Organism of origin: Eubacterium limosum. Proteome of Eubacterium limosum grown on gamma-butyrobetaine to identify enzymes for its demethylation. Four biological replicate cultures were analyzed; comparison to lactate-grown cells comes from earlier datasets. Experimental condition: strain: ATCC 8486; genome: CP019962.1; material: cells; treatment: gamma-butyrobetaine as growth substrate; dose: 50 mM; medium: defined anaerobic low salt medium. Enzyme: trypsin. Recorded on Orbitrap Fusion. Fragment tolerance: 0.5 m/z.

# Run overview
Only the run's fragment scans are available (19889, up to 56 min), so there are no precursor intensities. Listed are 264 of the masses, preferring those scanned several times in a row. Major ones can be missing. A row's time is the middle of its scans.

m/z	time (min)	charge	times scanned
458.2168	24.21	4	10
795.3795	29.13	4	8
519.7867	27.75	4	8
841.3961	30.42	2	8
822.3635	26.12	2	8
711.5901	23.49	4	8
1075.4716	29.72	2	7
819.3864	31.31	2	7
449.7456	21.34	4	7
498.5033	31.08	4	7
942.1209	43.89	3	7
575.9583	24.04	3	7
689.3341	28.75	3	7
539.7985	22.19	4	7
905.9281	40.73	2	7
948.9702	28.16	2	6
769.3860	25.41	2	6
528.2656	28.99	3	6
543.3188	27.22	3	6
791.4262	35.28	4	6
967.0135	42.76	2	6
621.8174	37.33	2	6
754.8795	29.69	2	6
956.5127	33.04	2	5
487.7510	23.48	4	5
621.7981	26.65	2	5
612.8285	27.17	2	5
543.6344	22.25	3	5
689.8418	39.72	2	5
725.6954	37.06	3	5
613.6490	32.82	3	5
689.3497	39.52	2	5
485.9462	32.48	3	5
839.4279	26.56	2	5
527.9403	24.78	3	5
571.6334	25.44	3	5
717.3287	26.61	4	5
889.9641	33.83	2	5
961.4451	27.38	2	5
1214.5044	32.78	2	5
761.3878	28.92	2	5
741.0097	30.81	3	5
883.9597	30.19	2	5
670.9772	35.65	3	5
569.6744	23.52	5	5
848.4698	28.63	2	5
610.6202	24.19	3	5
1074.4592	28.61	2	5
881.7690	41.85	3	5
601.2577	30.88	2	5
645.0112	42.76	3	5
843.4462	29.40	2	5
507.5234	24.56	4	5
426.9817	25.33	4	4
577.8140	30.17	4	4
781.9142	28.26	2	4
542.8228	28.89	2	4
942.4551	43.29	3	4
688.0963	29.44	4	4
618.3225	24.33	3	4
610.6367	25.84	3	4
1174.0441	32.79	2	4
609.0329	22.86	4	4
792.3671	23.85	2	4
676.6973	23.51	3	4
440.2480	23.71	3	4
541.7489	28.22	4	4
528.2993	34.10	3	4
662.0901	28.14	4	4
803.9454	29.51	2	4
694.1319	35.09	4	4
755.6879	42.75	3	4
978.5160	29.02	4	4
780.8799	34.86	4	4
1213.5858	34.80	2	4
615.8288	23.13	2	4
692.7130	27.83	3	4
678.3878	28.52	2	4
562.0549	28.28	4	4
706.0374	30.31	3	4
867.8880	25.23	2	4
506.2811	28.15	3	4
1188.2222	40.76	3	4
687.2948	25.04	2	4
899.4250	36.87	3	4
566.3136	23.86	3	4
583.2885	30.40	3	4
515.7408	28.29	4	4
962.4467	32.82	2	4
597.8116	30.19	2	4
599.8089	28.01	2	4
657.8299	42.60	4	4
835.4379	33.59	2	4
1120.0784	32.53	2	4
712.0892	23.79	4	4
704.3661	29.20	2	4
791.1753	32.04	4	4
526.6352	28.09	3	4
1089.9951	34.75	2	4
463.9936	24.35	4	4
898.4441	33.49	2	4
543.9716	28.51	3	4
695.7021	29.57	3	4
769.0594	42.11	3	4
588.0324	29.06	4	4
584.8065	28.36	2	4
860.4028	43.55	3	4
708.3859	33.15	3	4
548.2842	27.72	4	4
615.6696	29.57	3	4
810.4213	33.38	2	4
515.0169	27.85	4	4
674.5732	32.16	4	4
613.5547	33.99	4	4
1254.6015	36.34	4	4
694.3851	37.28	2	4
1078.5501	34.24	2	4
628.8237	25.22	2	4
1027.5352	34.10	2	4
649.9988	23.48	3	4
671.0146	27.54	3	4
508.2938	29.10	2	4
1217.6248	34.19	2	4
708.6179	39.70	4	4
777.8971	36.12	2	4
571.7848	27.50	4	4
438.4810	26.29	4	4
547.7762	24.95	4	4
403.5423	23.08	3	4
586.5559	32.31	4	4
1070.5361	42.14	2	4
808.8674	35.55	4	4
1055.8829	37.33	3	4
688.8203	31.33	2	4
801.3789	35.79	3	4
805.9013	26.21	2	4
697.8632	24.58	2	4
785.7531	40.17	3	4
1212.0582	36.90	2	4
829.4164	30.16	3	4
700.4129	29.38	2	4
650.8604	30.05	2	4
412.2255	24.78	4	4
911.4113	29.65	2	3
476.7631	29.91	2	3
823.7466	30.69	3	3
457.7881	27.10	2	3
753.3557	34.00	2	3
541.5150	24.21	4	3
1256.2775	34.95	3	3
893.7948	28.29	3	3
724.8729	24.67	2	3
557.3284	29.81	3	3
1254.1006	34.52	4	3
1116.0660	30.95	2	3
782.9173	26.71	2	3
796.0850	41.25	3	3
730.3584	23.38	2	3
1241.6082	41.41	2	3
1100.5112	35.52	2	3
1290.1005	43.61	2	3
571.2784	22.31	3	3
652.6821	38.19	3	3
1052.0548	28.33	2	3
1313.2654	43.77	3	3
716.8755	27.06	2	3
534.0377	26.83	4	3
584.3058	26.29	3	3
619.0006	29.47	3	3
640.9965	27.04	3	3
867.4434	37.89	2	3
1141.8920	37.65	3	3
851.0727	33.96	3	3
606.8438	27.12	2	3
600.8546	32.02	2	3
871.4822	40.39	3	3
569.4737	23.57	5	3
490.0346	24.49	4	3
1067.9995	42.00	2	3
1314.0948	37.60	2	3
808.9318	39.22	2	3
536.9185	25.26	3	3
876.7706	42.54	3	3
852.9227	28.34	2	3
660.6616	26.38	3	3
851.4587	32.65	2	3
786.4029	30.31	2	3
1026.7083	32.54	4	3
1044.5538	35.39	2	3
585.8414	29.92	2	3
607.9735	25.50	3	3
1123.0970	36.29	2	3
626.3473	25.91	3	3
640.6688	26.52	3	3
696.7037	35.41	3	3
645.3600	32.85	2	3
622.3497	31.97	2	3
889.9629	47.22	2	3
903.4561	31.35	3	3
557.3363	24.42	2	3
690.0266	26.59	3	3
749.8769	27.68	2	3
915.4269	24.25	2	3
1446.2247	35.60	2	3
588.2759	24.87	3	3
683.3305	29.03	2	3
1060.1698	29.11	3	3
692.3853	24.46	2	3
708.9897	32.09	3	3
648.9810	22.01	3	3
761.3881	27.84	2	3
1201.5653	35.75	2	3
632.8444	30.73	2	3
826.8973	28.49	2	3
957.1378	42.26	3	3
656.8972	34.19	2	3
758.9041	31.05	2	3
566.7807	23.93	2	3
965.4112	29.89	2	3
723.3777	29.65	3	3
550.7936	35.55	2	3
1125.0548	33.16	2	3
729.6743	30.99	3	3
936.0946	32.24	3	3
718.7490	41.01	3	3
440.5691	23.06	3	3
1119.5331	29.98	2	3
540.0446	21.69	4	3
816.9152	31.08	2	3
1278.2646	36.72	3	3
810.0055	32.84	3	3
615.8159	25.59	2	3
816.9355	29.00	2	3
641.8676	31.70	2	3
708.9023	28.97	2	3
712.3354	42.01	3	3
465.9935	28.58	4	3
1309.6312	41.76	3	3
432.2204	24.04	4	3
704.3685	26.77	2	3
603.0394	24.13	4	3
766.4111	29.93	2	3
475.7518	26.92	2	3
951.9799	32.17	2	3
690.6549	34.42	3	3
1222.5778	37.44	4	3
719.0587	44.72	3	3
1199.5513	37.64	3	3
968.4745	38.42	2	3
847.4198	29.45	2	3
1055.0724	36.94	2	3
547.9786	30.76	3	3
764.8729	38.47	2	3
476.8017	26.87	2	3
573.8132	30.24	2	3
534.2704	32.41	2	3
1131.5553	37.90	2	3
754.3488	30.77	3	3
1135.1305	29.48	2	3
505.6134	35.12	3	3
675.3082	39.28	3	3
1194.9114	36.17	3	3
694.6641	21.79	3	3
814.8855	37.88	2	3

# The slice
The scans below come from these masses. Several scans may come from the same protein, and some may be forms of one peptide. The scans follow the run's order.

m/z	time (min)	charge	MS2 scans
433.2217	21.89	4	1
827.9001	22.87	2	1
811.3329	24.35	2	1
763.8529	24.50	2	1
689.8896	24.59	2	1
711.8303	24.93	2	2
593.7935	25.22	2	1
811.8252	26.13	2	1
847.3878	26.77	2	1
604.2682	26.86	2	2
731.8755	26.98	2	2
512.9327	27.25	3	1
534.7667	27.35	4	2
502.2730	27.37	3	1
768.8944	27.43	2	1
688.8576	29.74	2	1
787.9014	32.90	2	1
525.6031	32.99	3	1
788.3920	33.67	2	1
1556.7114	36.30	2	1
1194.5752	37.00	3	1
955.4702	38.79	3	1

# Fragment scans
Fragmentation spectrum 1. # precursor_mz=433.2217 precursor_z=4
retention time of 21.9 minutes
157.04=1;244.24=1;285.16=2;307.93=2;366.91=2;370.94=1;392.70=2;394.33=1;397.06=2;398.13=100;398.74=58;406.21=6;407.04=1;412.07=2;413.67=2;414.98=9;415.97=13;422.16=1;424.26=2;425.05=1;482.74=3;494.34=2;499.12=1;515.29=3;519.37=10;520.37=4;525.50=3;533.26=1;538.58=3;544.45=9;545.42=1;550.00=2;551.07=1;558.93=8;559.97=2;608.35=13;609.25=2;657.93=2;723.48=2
Assignments:
  398.13 b4-H2O
  406.21 y3
  407.04 y3 13C
  415.97 b4
  482.74 y12+++
  494.34 y8++
  515.29 b5
  519.37 y13-H2O+++
  544.45 y14+++
  558.93 y9++
  608.35 y10++
  657.93 y11++
Shortlist: {"VGQMVVEGHLHHC[+57.0215]VK": 0.99}

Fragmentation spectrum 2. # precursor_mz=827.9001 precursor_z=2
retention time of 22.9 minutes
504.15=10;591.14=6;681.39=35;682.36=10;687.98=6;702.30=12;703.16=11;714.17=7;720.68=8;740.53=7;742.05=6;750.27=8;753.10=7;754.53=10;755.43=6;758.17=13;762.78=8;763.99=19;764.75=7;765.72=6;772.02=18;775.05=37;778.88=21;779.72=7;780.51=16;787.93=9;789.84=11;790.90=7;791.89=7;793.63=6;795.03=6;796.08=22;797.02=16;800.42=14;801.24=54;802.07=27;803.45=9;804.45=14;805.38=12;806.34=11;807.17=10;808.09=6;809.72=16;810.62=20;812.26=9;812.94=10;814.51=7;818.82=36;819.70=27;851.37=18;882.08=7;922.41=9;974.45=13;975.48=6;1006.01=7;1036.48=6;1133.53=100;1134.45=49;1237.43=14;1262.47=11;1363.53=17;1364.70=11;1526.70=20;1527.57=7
Assignments:
  504.15 b4-H2O
  591.14 a5
  681.39 y6
  682.36 y6 13C
  763.99 y14++
  780.51 y7
  804.45 b7
  818.82 precursor-H2O++
  851.37 y8
  922.41 y9
  974.45 b9
  975.48 b9 13C
  1036.48 y10
  1133.53 y11
  1134.45 y11 13C
  1262.47 y12
  1363.53 y13
  1364.70 y13 13C
  1526.70 y14
  1527.57 y14 13C
Shortlist: {"KYTEPNAAVGC[+57.0215]GPYK": 0.99}

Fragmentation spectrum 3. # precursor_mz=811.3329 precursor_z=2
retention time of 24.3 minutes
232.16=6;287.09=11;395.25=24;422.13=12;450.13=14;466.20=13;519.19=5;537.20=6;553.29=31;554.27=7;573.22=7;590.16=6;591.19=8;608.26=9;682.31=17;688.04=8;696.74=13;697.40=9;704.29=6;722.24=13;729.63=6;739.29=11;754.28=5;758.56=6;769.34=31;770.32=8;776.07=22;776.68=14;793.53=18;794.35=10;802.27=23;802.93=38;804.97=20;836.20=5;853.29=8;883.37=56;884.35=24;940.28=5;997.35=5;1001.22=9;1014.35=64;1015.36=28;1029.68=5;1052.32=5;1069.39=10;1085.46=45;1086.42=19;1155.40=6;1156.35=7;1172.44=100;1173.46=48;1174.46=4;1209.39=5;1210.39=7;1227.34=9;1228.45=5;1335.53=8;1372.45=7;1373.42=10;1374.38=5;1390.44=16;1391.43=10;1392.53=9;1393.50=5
Assignments:
  232.16 y2
  287.09 b3
  395.25 y3
  422.13 a4
  450.13 b4
  466.20 y4
  519.19 b5-H2O
  537.20 b5
  553.29 y5
  554.27 y5 13C
  590.16 b6-H2O
  591.19 b6-NH3
  608.26 b6
  682.31 y6
  696.74 y13++
  722.24 b7-NH3
  739.29 b7
  754.28 y14++
  769.34 y7
  770.32 y7 13C
  802.27 precursor-H2O++
  836.20 b8-NH3
  853.29 b8
  883.37 y8
  884.35 y8 13C
  940.28 b9
  997.35 y9-NH3
  1014.35 y9
  1015.36 y9 13C
  1052.32 b10-NH3
  1069.39 b10
  1085.46 y10
  1086.42 y10 13C
  1155.40 y11-NH3
  1156.35 b11
  1172.44 y11
  1173.46 y11 13C
  1209.39 b12-H2O
  1210.39 b12-NH3
  1227.34 b12
  1228.45 b12 13C
  1335.53 y12
  1372.45 b13-H2O
  1373.42 b13-NH3
  1374.38 b13-NH3 13C
  1390.44 b13
  1391.43 b13 13C
  1392.53 y13
  1393.50 y13 13C
Shortlist: {"NDGYSAMNSESAYGR": 0.99}

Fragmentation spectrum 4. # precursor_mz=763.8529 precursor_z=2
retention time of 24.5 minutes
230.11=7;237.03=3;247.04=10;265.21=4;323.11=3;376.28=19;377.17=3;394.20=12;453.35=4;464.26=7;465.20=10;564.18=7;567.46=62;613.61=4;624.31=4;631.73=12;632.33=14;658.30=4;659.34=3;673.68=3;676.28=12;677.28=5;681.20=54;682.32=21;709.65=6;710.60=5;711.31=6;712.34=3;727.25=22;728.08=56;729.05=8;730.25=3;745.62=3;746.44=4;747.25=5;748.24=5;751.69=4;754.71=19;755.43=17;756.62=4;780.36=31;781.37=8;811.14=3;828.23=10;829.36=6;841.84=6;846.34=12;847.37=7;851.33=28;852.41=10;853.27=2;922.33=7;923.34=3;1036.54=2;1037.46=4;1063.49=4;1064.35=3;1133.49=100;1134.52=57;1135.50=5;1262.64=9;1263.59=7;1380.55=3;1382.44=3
Against scan 2, this peptide measures about 128.09 Da lighter. Recurring here: scan 2's y6, y7, y8, y10, y11 and y12. Shifted by that mass: that scan's b7 to 676.28 (b6 here), b9 to 846.34 (b8 here).
Assignments:
  237.03 a2
  247.04 b2-H2O
  265.21 b2
  376.28 b3-H2O
  394.20 b3
  464.26 y4
  567.46 y11++
  624.31 y5
  631.73 y12++
  658.30 b6-H2O
  676.28 b6
  677.28 b6 13C
  681.20 y6
  747.25 b7
  754.71 precursor-H2O++
  780.36 y7
  781.37 y7 13C
  828.23 b8-H2O
  846.34 b8
  847.37 b8 13C
  851.33 y8
  852.41 y8 13C
  1036.54 y10
  1063.49 b10
  1064.35 b10 13C
  1133.49 y11
  1134.52 y11 13C
  1262.64 y12
  1263.59 y12 13C
  1380.55 b13
Shortlist: {"YTEPNAAVGC[+57.0215]GPYK": 0.99}

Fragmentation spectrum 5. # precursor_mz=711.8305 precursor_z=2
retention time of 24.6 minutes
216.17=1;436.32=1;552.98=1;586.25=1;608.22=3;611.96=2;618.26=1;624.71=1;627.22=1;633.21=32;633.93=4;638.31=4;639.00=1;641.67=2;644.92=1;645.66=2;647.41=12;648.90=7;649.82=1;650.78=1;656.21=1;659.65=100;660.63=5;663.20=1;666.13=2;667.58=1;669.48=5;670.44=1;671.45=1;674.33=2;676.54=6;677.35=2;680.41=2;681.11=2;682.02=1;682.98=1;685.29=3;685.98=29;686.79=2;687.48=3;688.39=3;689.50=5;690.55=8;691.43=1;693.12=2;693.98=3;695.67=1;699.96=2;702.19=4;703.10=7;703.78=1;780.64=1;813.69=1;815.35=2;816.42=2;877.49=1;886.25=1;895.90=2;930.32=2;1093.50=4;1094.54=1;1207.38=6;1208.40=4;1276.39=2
Assignments:
  608.22 b5
  659.65 y11-H2O++
  669.48 y6-NH3
  670.44 y6-NH3 13C
  685.98 y6
  686.79 y6 13C
  815.35 y7
  816.42 y7 13C
  1093.50 y9
  1094.54 y9 13C
  1207.38 y10
  1208.40 y10 13C
Shortlist: {"SKNYDEYSAAFK": 0.99}

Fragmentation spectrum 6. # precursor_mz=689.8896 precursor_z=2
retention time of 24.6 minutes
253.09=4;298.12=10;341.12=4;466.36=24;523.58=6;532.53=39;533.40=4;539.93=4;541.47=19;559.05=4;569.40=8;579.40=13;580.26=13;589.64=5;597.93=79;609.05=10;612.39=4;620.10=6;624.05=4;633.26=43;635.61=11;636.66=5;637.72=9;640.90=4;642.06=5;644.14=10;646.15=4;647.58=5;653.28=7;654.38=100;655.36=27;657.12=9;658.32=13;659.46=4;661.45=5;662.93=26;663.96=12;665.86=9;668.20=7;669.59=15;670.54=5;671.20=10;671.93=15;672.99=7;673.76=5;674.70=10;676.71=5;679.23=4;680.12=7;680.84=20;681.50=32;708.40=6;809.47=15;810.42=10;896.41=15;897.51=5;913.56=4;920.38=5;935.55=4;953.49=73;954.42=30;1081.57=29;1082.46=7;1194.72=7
Assignments:
  298.12 b3
  466.36 y3 or b5-NH3
  532.53 y9-H2O++
  541.47 y9++
  579.40 y4
  597.93 y10++
  633.26 y11++
  653.28 b7-H2O
  654.38 b7-NH3
  655.36 b7-NH3 13C
  680.84 precursor-H2O++
  708.40 y5
  809.47 y6
  896.41 y7
  897.51 y7 13C
  913.56 b9
  935.55 y8-H2O
  953.49 y8
  954.42 y8 13C
  1081.57 y9
  1082.46 y9 13C
  1194.72 y10
Shortlist: {"IALQGSTEIYKR": 0.99}

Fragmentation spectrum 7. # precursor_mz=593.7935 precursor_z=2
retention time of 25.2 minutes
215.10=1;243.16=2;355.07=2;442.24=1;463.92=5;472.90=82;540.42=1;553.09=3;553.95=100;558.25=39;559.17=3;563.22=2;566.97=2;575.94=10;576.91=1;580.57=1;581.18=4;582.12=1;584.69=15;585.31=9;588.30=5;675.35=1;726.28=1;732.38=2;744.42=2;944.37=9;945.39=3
Assignments:
  463.92 y9-H2O++
  472.90 y9++
  581.18 b6-H2O
  582.12 b6-H2O 13C
  584.69 precursor-H2O++
  588.30 y5
  944.37 y9
  945.39 y9 13C
Shortlist: {"ELPDGSPMNVK": 0.90}

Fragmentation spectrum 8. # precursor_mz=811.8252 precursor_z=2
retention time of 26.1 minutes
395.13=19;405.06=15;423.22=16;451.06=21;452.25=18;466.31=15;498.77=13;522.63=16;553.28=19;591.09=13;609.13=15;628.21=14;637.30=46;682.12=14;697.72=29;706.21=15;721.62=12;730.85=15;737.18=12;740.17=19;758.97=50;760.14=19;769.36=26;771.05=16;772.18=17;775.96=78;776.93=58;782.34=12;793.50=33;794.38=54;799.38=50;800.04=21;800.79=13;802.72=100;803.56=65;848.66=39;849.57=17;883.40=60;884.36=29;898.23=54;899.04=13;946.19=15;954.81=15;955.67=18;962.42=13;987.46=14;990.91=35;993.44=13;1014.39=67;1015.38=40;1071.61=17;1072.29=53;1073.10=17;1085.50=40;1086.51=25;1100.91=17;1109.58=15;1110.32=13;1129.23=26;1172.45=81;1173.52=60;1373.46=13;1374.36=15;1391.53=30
Relative to scan 3, this peptide measures about 0.98 Da heavier. The peaks in common include that scan's y3, y4, y5, y7, y8, y9, y10 and y11.
Assignments:
  395.13 y3
  423.22 a4
  451.06 b4
  466.31 y4
  553.28 y5
  609.13 b6
  740.17 b7
  769.36 y7
  802.72 precursor-H2O++
  883.40 y8
  884.36 y8 13C
  1014.39 y9
  1015.38 y9 13C
  1085.50 y10
  1086.51 y10 13C
  1172.45 y11
  1173.52 y11 13C
  1373.46 b13-H2O
  1391.53 b13
Shortlist: {"N[+0.9840]DGYSAMNSESAYGR": 0.85}

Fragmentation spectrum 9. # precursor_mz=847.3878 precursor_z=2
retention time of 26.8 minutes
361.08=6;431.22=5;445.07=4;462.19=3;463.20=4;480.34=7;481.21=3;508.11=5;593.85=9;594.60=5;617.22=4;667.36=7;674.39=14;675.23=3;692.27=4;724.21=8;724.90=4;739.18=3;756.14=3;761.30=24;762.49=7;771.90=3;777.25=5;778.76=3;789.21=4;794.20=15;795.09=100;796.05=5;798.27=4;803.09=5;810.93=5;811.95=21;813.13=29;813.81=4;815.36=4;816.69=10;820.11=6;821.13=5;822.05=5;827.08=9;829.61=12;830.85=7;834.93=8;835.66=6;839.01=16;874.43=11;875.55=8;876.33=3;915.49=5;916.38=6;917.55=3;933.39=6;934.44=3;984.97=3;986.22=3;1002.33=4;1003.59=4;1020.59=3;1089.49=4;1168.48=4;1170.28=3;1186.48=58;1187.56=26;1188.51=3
Assignments:
  361.08 b3
  431.22 y3
  508.11 b4
  593.85 y11++
  617.22 y5
  674.39 y6
  692.27 b6
  724.21 y13++
  761.30 y7
  762.49 y7 13C
  874.43 y8
  875.55 y8 13C
  916.38 b8-NH3
  917.55 b8-NH3 13C
  933.39 b8
  934.44 b8 13C
  1089.49 y10
  1168.48 y11-H2O
  1186.48 y11
  1187.56 y11 13C
Shortlist: {"MDNFPSQLSGGEQQR": 0.99}

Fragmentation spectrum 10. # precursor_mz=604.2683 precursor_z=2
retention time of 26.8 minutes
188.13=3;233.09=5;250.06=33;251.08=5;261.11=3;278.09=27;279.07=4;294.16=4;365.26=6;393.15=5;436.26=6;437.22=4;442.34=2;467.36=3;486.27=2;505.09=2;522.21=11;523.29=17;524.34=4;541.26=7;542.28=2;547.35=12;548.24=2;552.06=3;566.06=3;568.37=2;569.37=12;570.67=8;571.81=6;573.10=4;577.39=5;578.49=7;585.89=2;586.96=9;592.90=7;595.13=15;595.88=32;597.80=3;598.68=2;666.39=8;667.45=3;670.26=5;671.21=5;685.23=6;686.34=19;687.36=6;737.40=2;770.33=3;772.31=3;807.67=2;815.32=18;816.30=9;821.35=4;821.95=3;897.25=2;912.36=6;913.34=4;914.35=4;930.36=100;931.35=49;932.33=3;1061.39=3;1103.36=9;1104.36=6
Against scan 5, the neutral mass is about 215.12 Da lighter. Shared peaks include scan 5's y6 and y7. Moved by the same mass: that scan's b5 to 393.15 (b3 here).
Assignments:
  250.06 a2
  261.11 b2-NH3
  278.09 b2
  294.16 y2
  365.26 y3
  393.15 b3
  436.26 y4
  505.09 b4-NH3
  522.21 b4
  523.29 y5
  524.34 y5 13C
  547.35 y9++
  595.13 precursor-H2O++
  685.23 b5
  686.34 y6
  687.36 y6 13C
  772.31 b6
  815.32 y7
  816.30 y7 13C
  897.25 b8-NH3
  912.36 y8-H2O
  914.35 b8
  930.36 y8
  931.35 y8 13C
  1061.39 b9
Shortlist: {"NYDEYSAAFK": 0.99}

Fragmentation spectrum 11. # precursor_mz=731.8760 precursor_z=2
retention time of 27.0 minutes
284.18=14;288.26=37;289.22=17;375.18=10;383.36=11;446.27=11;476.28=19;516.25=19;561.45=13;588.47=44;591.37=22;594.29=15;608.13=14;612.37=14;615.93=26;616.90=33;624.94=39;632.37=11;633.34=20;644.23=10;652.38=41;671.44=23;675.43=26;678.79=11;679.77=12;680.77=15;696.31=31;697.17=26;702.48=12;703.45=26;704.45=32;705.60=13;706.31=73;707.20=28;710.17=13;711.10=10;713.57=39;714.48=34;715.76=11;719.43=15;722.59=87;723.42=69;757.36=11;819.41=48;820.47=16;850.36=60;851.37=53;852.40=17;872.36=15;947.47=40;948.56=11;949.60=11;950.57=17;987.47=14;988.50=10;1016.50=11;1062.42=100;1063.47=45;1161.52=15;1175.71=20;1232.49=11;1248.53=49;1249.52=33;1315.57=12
Assignments:
  284.18 b3-H2O
  288.26 y2
  375.18 y3
  476.28 y4
  516.25 b5
  591.37 y5
  624.94 y11++
  644.23 b6
  675.43 y12++
  706.31 y6
  707.20 y6 13C
  722.59 precursor-H2O++
  757.36 b7
  819.41 y7
  820.47 y7 13C
  872.36 b8
  947.47 y8
  948.56 y8 13C
  987.47 b9
  988.50 b9 13C
  1062.42 y9
  1063.47 y9 13C
  1161.52 y10
  1248.53 y11
  1249.52 y11 13C
Shortlist: {"ITSVDQIDDTSIR": 0.99}

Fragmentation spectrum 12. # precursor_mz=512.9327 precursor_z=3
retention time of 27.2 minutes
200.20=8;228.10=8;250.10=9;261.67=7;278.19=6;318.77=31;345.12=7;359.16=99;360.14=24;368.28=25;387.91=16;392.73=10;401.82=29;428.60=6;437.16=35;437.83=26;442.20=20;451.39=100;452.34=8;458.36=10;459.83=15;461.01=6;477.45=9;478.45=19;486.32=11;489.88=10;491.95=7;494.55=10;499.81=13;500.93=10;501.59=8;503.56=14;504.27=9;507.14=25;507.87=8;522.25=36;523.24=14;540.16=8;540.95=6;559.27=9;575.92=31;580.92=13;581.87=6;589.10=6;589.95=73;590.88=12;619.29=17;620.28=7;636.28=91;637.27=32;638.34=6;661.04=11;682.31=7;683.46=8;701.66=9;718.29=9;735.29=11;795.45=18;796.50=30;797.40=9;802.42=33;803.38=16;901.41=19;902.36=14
Assignments:
  261.67 y4++
  318.77 y5++
  345.12 b3
  359.16 y3
  360.14 y3 13C
  368.28 y6++
  392.73 b7-H2O++
  401.82 b7++
  442.20 b8-H2O++
  451.39 b8++
  458.36 b4
  489.88 y8++
  504.27 y4-H2O
  507.14 precursor-H2O+++
  522.25 y4
  523.24 y4 13C
  540.16 y9++
  559.27 b5
  580.92 b10-H2O++
  589.95 b10++
  619.29 y5-NH3
  620.28 y5-NH3 13C
  636.28 y5
  637.27 y5 13C
  661.04 y11++
  682.31 b12++
  718.29 y12++ or y6-NH3
  735.29 y6
  802.42 b7
  803.38 b7 13C
  901.41 b8
Shortlist: {"TDKITGWVNYPSR": 0.99}

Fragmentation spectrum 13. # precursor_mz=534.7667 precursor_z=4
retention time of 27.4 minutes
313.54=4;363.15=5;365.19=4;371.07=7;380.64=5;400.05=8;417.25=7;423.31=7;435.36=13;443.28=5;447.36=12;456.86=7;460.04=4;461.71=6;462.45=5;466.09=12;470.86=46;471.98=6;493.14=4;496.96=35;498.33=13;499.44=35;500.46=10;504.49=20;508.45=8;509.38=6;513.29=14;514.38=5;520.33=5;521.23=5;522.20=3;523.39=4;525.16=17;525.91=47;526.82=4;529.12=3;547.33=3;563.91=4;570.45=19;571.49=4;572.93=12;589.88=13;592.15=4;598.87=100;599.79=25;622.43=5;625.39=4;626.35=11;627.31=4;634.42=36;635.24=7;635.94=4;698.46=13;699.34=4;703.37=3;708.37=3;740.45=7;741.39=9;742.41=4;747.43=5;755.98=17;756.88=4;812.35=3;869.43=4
Assignments:
  363.15 y3
  400.05 b4
  435.36 b8++
  447.36 y8++
  466.09 y13+++
  470.86 b9++
  496.96 y9++
  499.44 b10++
  504.49 y14+++
  513.29 b5
  514.38 b5 13C
  570.45 y10++
  572.93 b11++
  589.88 y11-H2O++
  598.87 y11++
  626.35 b6
  627.31 b6 13C
  634.42 y12++
  698.46 y13++
  741.39 b7
  742.41 b7 13C
  755.98 y14++
  812.35 y15++
  869.43 b8
Shortlist: {"KAAELLDQAGFVDKDGDGMR": 0.99}

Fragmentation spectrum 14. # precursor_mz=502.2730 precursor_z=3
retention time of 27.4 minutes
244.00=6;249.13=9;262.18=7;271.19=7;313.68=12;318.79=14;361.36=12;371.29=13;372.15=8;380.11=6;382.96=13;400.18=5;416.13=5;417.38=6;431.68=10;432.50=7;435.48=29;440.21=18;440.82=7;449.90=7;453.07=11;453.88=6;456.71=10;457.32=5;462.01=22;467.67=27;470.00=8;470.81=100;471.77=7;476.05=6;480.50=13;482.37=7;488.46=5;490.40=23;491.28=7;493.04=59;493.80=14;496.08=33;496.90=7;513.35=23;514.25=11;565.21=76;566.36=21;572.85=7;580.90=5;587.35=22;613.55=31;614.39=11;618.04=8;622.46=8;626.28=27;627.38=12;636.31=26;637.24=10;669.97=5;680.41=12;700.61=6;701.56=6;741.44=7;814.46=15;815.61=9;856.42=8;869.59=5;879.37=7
Against scan 13, the neutral mass is about 631.24 Da lighter. The peaks in common include that scan's b4, b5, b6, b7, b8, b8++, b9++ and b11++. Moved by the same mass, divided by the ion's charge: scan 13's y12++ to 318.79 (y6++ here), y13++ to 382.96 (y7++ here), y14++ to 440.21 (y8++ here).
Assignments:
  262.18 y2
  271.19 b3
  313.68 b6++
  318.79 y6++
  361.36 y3
  371.29 b7++
  382.96 y7++
  400.18 b4
  435.48 b8++
  440.21 y8++
  470.81 b9++
  513.35 b5
  565.21 y5
  566.36 y5 13C
  572.85 b11++
  613.55 b12-H2O++
  618.04 y11++
  622.46 b12++
  626.28 b6
  627.38 b6 13C
  636.31 y6
  637.24 y6 13C
  741.44 b7
  869.59 b8
  879.37 y8
Shortlist: {"KAAELLDQAGFVDK": 0.99}

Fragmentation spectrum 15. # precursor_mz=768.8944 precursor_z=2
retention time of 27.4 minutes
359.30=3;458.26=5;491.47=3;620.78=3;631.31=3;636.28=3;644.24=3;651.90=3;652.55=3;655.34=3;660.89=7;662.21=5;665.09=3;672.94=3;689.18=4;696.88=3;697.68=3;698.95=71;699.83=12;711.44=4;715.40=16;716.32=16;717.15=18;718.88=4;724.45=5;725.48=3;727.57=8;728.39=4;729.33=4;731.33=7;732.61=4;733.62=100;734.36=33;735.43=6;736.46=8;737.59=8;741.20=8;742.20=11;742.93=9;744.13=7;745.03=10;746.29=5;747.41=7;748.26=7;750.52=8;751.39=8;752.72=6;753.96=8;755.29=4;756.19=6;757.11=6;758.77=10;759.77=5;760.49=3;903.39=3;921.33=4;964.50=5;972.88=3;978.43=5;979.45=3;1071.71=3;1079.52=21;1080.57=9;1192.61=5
The same neutral mass as scan 12, at another charge and at about the same time. The peaks in common include scan 12's b4, y3 and y5.
Assignments:
  359.30 y3
  458.26 b4
  636.28 y5
  903.39 y7-H2O
  921.33 y7
  978.43 y8
  979.45 y8 13C
  1079.52 y9
  1080.57 y9 13C
  1192.61 y10
Shortlist: {"TDKITGWVNYPSR": 0.90}

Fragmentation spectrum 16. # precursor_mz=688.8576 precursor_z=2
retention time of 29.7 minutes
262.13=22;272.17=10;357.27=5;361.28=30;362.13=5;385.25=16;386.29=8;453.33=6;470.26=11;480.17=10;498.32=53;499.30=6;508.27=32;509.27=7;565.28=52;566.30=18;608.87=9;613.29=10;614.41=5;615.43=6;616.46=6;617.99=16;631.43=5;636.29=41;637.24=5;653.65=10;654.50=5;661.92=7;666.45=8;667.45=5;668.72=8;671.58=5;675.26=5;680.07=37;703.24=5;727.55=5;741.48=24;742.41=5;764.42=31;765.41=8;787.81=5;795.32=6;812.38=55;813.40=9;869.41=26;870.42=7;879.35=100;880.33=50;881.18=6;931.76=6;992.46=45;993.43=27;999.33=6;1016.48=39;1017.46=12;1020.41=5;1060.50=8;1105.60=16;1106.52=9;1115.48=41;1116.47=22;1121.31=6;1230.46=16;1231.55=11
Relative to scan 14, the neutral mass is about 128.10 Da lighter. The peaks in common include scan 14's y2, y3, y5, y6, y8 and y11++. Moved by the same mass: scan 14's b4 to 272.17 (b3 here), b5 to 385.25 (b4 here), b6 to 498.32 (b5 here), b7 to 613.29 (b6 here), b8 to 741.48 (b7 here).
Assignments:
  262.13 y2
  272.17 b3
  357.27 a4
  361.28 y3
  362.13 y3 13C
  385.25 b4
  470.26 a5
  480.17 b5-H2O
  498.32 b5
  499.30 b5 13C
  508.27 y4
  509.27 y4 13C
  565.28 y5
  566.30 y5 13C
  608.87 y11-H2O++
  613.29 b6
  614.41 b6 13C
  617.99 y11++
  636.29 y6
  637.24 y6 13C
  653.65 y12++
  680.07 precursor-H2O++
  741.48 b7
  742.41 b7 13C
  764.42 y7
  765.41 y7 13C
  795.32 b8-NH3
  812.38 b8
  813.40 b8 13C
  869.41 b9
  870.42 b9 13C
  879.35 y8
  880.33 y8 13C
  992.46 y9
  993.43 y9 13C
  1016.48 b10
  1017.46 b10 13C
  1105.60 y10
  1106.52 y10 13C
  1115.48 b11
  1116.47 b11 13C
  1230.46 b12
  1231.55 b12 13C
Shortlist: {"AAELLDQAGFVDK": 0.99}

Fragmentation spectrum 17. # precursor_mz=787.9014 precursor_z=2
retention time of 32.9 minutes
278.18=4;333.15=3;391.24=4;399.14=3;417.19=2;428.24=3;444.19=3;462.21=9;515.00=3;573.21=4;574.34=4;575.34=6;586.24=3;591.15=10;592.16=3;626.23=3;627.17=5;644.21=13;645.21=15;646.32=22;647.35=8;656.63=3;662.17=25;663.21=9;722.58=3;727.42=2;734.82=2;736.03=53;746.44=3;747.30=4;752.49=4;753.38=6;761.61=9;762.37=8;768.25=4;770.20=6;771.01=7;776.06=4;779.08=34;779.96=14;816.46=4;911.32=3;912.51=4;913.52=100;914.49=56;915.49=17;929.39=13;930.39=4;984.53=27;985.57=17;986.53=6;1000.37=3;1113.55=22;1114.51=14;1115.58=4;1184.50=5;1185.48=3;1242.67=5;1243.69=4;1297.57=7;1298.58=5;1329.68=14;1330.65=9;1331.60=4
Assignments:
  278.18 y2
  333.15 b3
  391.24 y3
  462.21 y4 or b4
  573.21 b5-H2O
  575.34 y5
  591.15 b5
  592.16 b5 13C
  644.21 b6-H2O
  645.21 b6-NH3
  646.32 y6
  647.35 y6 13C
  662.17 b6
  663.21 b6 13C
  779.08 precursor-H2O++
  816.46 y8
  911.32 b9-H2O
  913.52 y9
  914.49 y9 13C
  929.39 b9
  930.39 b9 13C
  984.53 y10
  985.57 y10 13C
  1000.37 b10
  1113.55 y11
  1114.51 y11 13C
  1184.50 b12
  1185.48 b12 13C
  1242.67 y12
  1243.69 y12 13C
  1297.57 b13
  1298.58 b13 13C
  1329.68 y13
  1330.65 y13 13C
Shortlist: {"MNSEEAPGIALAIMK": 0.99}

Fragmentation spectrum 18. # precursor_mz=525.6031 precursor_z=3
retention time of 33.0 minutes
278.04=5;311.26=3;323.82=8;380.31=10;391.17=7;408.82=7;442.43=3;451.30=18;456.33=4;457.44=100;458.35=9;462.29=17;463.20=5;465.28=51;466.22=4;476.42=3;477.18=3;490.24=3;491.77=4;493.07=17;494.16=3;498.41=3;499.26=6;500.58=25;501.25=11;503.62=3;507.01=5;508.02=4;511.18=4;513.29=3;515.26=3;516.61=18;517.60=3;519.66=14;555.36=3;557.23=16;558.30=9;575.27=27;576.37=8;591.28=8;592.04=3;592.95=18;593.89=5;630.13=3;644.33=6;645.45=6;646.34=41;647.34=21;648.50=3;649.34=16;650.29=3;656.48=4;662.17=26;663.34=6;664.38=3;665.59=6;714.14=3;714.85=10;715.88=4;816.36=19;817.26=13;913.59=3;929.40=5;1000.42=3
Same neutral mass as scan 17, in a different charge state and at about the same time. Shared peaks include scan 17's b6, b9, b10, y2, y3, y5, y6 and y9.
Assignments:
  278.04 y2
  323.82 y6++
  380.31 b7++ or y7++
  391.17 y3
  457.44 y9++
  462.29 y4
  463.20 y4 13C
  465.28 b9++
  493.07 y10++
  500.58 b10++
  519.66 precursor-H2O+++
  557.23 b11++ or y11++
  575.27 y5
  576.37 y5 13C
  591.28 b5
  592.95 b12++
  646.34 y6
  647.34 y6 13C
  649.34 b13++
  662.17 b6
  663.34 b6 13C
  714.85 b14++
  816.36 b8 or y8
  913.59 y9
  929.40 b9
  1000.42 b10
Shortlist: {"MNSEEAPGIALAIMK": 0.99}

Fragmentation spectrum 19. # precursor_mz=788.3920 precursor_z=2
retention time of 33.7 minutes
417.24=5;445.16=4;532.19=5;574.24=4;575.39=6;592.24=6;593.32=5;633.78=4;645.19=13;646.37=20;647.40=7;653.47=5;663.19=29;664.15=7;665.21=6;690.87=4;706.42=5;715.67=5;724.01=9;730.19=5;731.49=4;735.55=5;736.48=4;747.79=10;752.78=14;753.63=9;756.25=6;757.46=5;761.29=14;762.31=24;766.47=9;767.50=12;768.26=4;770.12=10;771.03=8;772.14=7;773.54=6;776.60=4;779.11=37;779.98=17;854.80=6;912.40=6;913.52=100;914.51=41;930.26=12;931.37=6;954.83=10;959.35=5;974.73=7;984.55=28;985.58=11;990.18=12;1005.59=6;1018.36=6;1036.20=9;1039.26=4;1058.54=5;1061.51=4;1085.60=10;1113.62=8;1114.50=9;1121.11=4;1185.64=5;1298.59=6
Relative to scan 17, the neutral mass is about 0.98 Da heavier. Shared peaks include scan 17's y5, y6, y9, y10 and y11.
Assignments:
  445.16 b4-H2O
  574.24 b5-H2O
  575.39 y5
  592.24 b5
  645.19 b6-H2O
  646.37 y6
  647.40 y6 13C
  663.19 b6
  664.15 b6 13C
  779.11 precursor-H2O++
  912.40 b9-H2O
  913.52 y9
  914.51 y9 13C
  930.26 b9
  931.37 b9 13C
  984.55 y10
  985.58 y10 13C
  1113.62 y11
  1114.50 b11
  1185.64 b12
  1298.59 b13
Shortlist: {"MN[+0.9840]SEEAPGIALAIMK": 0.98}

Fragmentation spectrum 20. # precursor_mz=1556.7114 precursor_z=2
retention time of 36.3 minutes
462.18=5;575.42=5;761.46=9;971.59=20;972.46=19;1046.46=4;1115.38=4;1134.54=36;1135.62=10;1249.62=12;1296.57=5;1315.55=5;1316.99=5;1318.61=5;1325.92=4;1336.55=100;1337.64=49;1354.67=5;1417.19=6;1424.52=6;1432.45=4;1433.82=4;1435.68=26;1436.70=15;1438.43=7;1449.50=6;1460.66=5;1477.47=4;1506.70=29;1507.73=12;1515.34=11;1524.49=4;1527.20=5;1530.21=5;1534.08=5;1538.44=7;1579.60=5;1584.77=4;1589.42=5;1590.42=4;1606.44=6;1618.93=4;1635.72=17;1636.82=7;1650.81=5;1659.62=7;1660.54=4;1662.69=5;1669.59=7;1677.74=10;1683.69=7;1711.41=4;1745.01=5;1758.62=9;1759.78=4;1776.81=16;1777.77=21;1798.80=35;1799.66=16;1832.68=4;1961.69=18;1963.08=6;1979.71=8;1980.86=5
Assignments:
  462.18 y4
  575.42 y5
  761.46 y7
  971.59 y9
  1046.46 b10-H2O
  1134.54 y10
  1135.62 y10 13C
  1249.62 y11
  1296.57 b12-H2O
  1318.61 y12-H2O
  1336.55 y12
  1337.64 y12 13C
  1354.67 y24++
  1433.82 y26++
  1435.68 y13
  1436.70 y13 13C
  1449.50 a13
  1460.66 b13-NH3
  1477.47 b13
  1506.70 y14
  1507.73 y14 13C
  1606.44 b14
  1635.72 y15
  1636.82 y15 13C
  1659.62 b15-H2O
  1677.74 b15
  1758.62 b16-H2O
  1776.81 b16
  1777.77 b16 13C
  1798.80 y16
  1799.66 y16 13C
  1961.69 y17 or b18-NH3
Shortlist: {"FVSADEDAQTSYYEAVSDYPLGEITVDK": 0.99}

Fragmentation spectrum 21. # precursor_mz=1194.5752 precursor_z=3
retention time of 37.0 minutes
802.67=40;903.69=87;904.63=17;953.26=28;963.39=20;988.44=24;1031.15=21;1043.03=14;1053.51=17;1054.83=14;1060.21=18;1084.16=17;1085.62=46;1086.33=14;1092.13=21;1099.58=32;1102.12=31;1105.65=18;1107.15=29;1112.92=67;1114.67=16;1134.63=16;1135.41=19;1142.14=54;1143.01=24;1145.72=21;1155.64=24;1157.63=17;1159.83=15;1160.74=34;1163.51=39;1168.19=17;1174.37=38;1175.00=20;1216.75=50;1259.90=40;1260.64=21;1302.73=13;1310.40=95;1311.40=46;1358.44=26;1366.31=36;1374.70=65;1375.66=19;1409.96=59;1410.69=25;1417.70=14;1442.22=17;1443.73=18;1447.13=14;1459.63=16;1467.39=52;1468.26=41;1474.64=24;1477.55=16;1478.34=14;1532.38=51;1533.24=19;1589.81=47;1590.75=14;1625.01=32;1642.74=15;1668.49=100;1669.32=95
Assignments:
  802.67 y14++
  903.69 y16++
  953.26 y17++
  963.39 b9
  988.44 y18++
  1053.51 y19++
  1112.92 y30+++
  1134.63 y20++
  1145.72 y31+++
  1155.64 y10-H2O
  1259.90 y22++
  1260.64 b23-H2O++
  1310.40 y23++
  1409.96 y25++
  1459.63 b13-H2O
  1467.39 y26++
  1474.64 b27-H2O++
  1477.55 b13
  1625.01 y29++
  1668.49 y30++
Shortlist: {"FVSADEDAQTSYYEAVSDYPLGEITVDKVELK": 0.90}

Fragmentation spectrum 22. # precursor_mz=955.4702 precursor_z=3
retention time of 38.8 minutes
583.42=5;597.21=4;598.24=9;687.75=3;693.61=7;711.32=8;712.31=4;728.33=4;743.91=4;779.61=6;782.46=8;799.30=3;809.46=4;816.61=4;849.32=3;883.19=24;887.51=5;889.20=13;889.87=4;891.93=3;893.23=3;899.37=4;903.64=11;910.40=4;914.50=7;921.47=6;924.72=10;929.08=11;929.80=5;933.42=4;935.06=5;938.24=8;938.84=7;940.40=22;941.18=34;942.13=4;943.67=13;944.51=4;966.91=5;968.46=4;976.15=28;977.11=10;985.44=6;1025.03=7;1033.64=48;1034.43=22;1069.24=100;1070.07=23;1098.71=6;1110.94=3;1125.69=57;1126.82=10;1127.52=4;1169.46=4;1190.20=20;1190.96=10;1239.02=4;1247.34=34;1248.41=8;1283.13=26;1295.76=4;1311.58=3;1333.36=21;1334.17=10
Assignments: none made
Shortlist: unidentified

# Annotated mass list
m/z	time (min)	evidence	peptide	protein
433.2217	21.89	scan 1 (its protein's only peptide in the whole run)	VGQMVVEGHLHHC[+57.0215]VK	Metal-sensing transcriptional repressor (A0A0U2UBK0) (rests on one peptide)
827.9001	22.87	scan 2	KYTEPNAAVGC[+57.0215]GPYK	Solute-binding protein family 5 domain-containing protein (A0AAC9W509)
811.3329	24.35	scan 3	NDGYSAMNSESAYGR	Solute-binding protein family 5 domain-containing protein (A0AAC9W509)
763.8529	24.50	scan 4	YTEPNAAVGC[+57.0215]GPYK	Solute-binding protein family 5 domain-containing protein (A0AAC9W509)
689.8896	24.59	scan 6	IALQGSTEIYKR	Solute-binding protein family 5 domain-containing protein (A0AAC9W509)
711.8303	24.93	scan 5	SKNYDEYSAAFK	Solute-binding protein family 5 domain-containing protein (A0AAC9W509)
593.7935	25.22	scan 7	ELPDGSPMNVK	Solute-binding protein family 5 domain-containing protein (A0AAC9W509)
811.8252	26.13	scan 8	N[+0.9840]DGYSAMNSESAYGR	Solute-binding protein family 5 domain-containing protein (A0AAC9W509)
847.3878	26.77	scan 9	MDNFPSQLSGGEQQR	ABC transporter ATP-binding protein (A0ABT5UJQ7)
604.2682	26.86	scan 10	NYDEYSAAFK	Solute-binding protein family 5 domain-containing protein (A0AAC9W509)
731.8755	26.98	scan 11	ITSVDQIDDTSIR	Solute-binding protein family 5 domain-containing protein (A0AAC9W509)
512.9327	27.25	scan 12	TDKITGWVNYPSR	Solute-binding protein family 5 domain-containing protein (A0AAC9W509)
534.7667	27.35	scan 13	KAAELLDQAGFVDKDGDGMR	Solute-binding protein family 5 domain-containing protein (A0AAC9W509)
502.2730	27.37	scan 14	KAAELLDQAGFVDK	Solute-binding protein family 5 domain-containing protein (A0AAC9W509)
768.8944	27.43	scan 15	TDKITGWVNYPSR	Solute-binding protein family 5 domain-containing protein (A0AAC9W509)
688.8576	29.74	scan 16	AAELLDQAGFVDK	Solute-binding protein family 5 domain-containing protein (A0AAC9W509)
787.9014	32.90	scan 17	MNSEEAPGIALAIMK	Solute-binding protein family 5 domain-containing protein (A0AAC9W509)
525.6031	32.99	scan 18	MNSEEAPGIALAIMK	Solute-binding protein family 5 domain-containing protein (A0AAC9W509)
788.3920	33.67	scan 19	MN[+0.9840]SEEAPGIALAIMK	Solute-binding protein family 5 domain-containing protein (A0AAC9W509)
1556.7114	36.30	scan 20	FVSADEDAQTSYYEAVSDYPLGEITVDK	Solute-binding protein family 5 domain-containing protein (A0AAC9W509)
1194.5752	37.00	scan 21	FVSADEDAQTSYYEAVSDYPLGEITVDKVELK	Solute-binding protein family 5 domain-containing protein (A0AAC9W509)
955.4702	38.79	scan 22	not assigned	-

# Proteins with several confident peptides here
- Scans 2, 3, 4, 5, 6, 7, 8, 10, 11, 12, 13, 14, 15, 16, 17, 18, 19, 20 and 21: 15 peptides of Solute-binding protein family 5 domain-containing protein (B2M23_01770, A0AAC9W509). These scans cover residues 47-61, 141-153, 188-234, 352-394, 482-493, 498-512 and 519-531 of its 545 residues.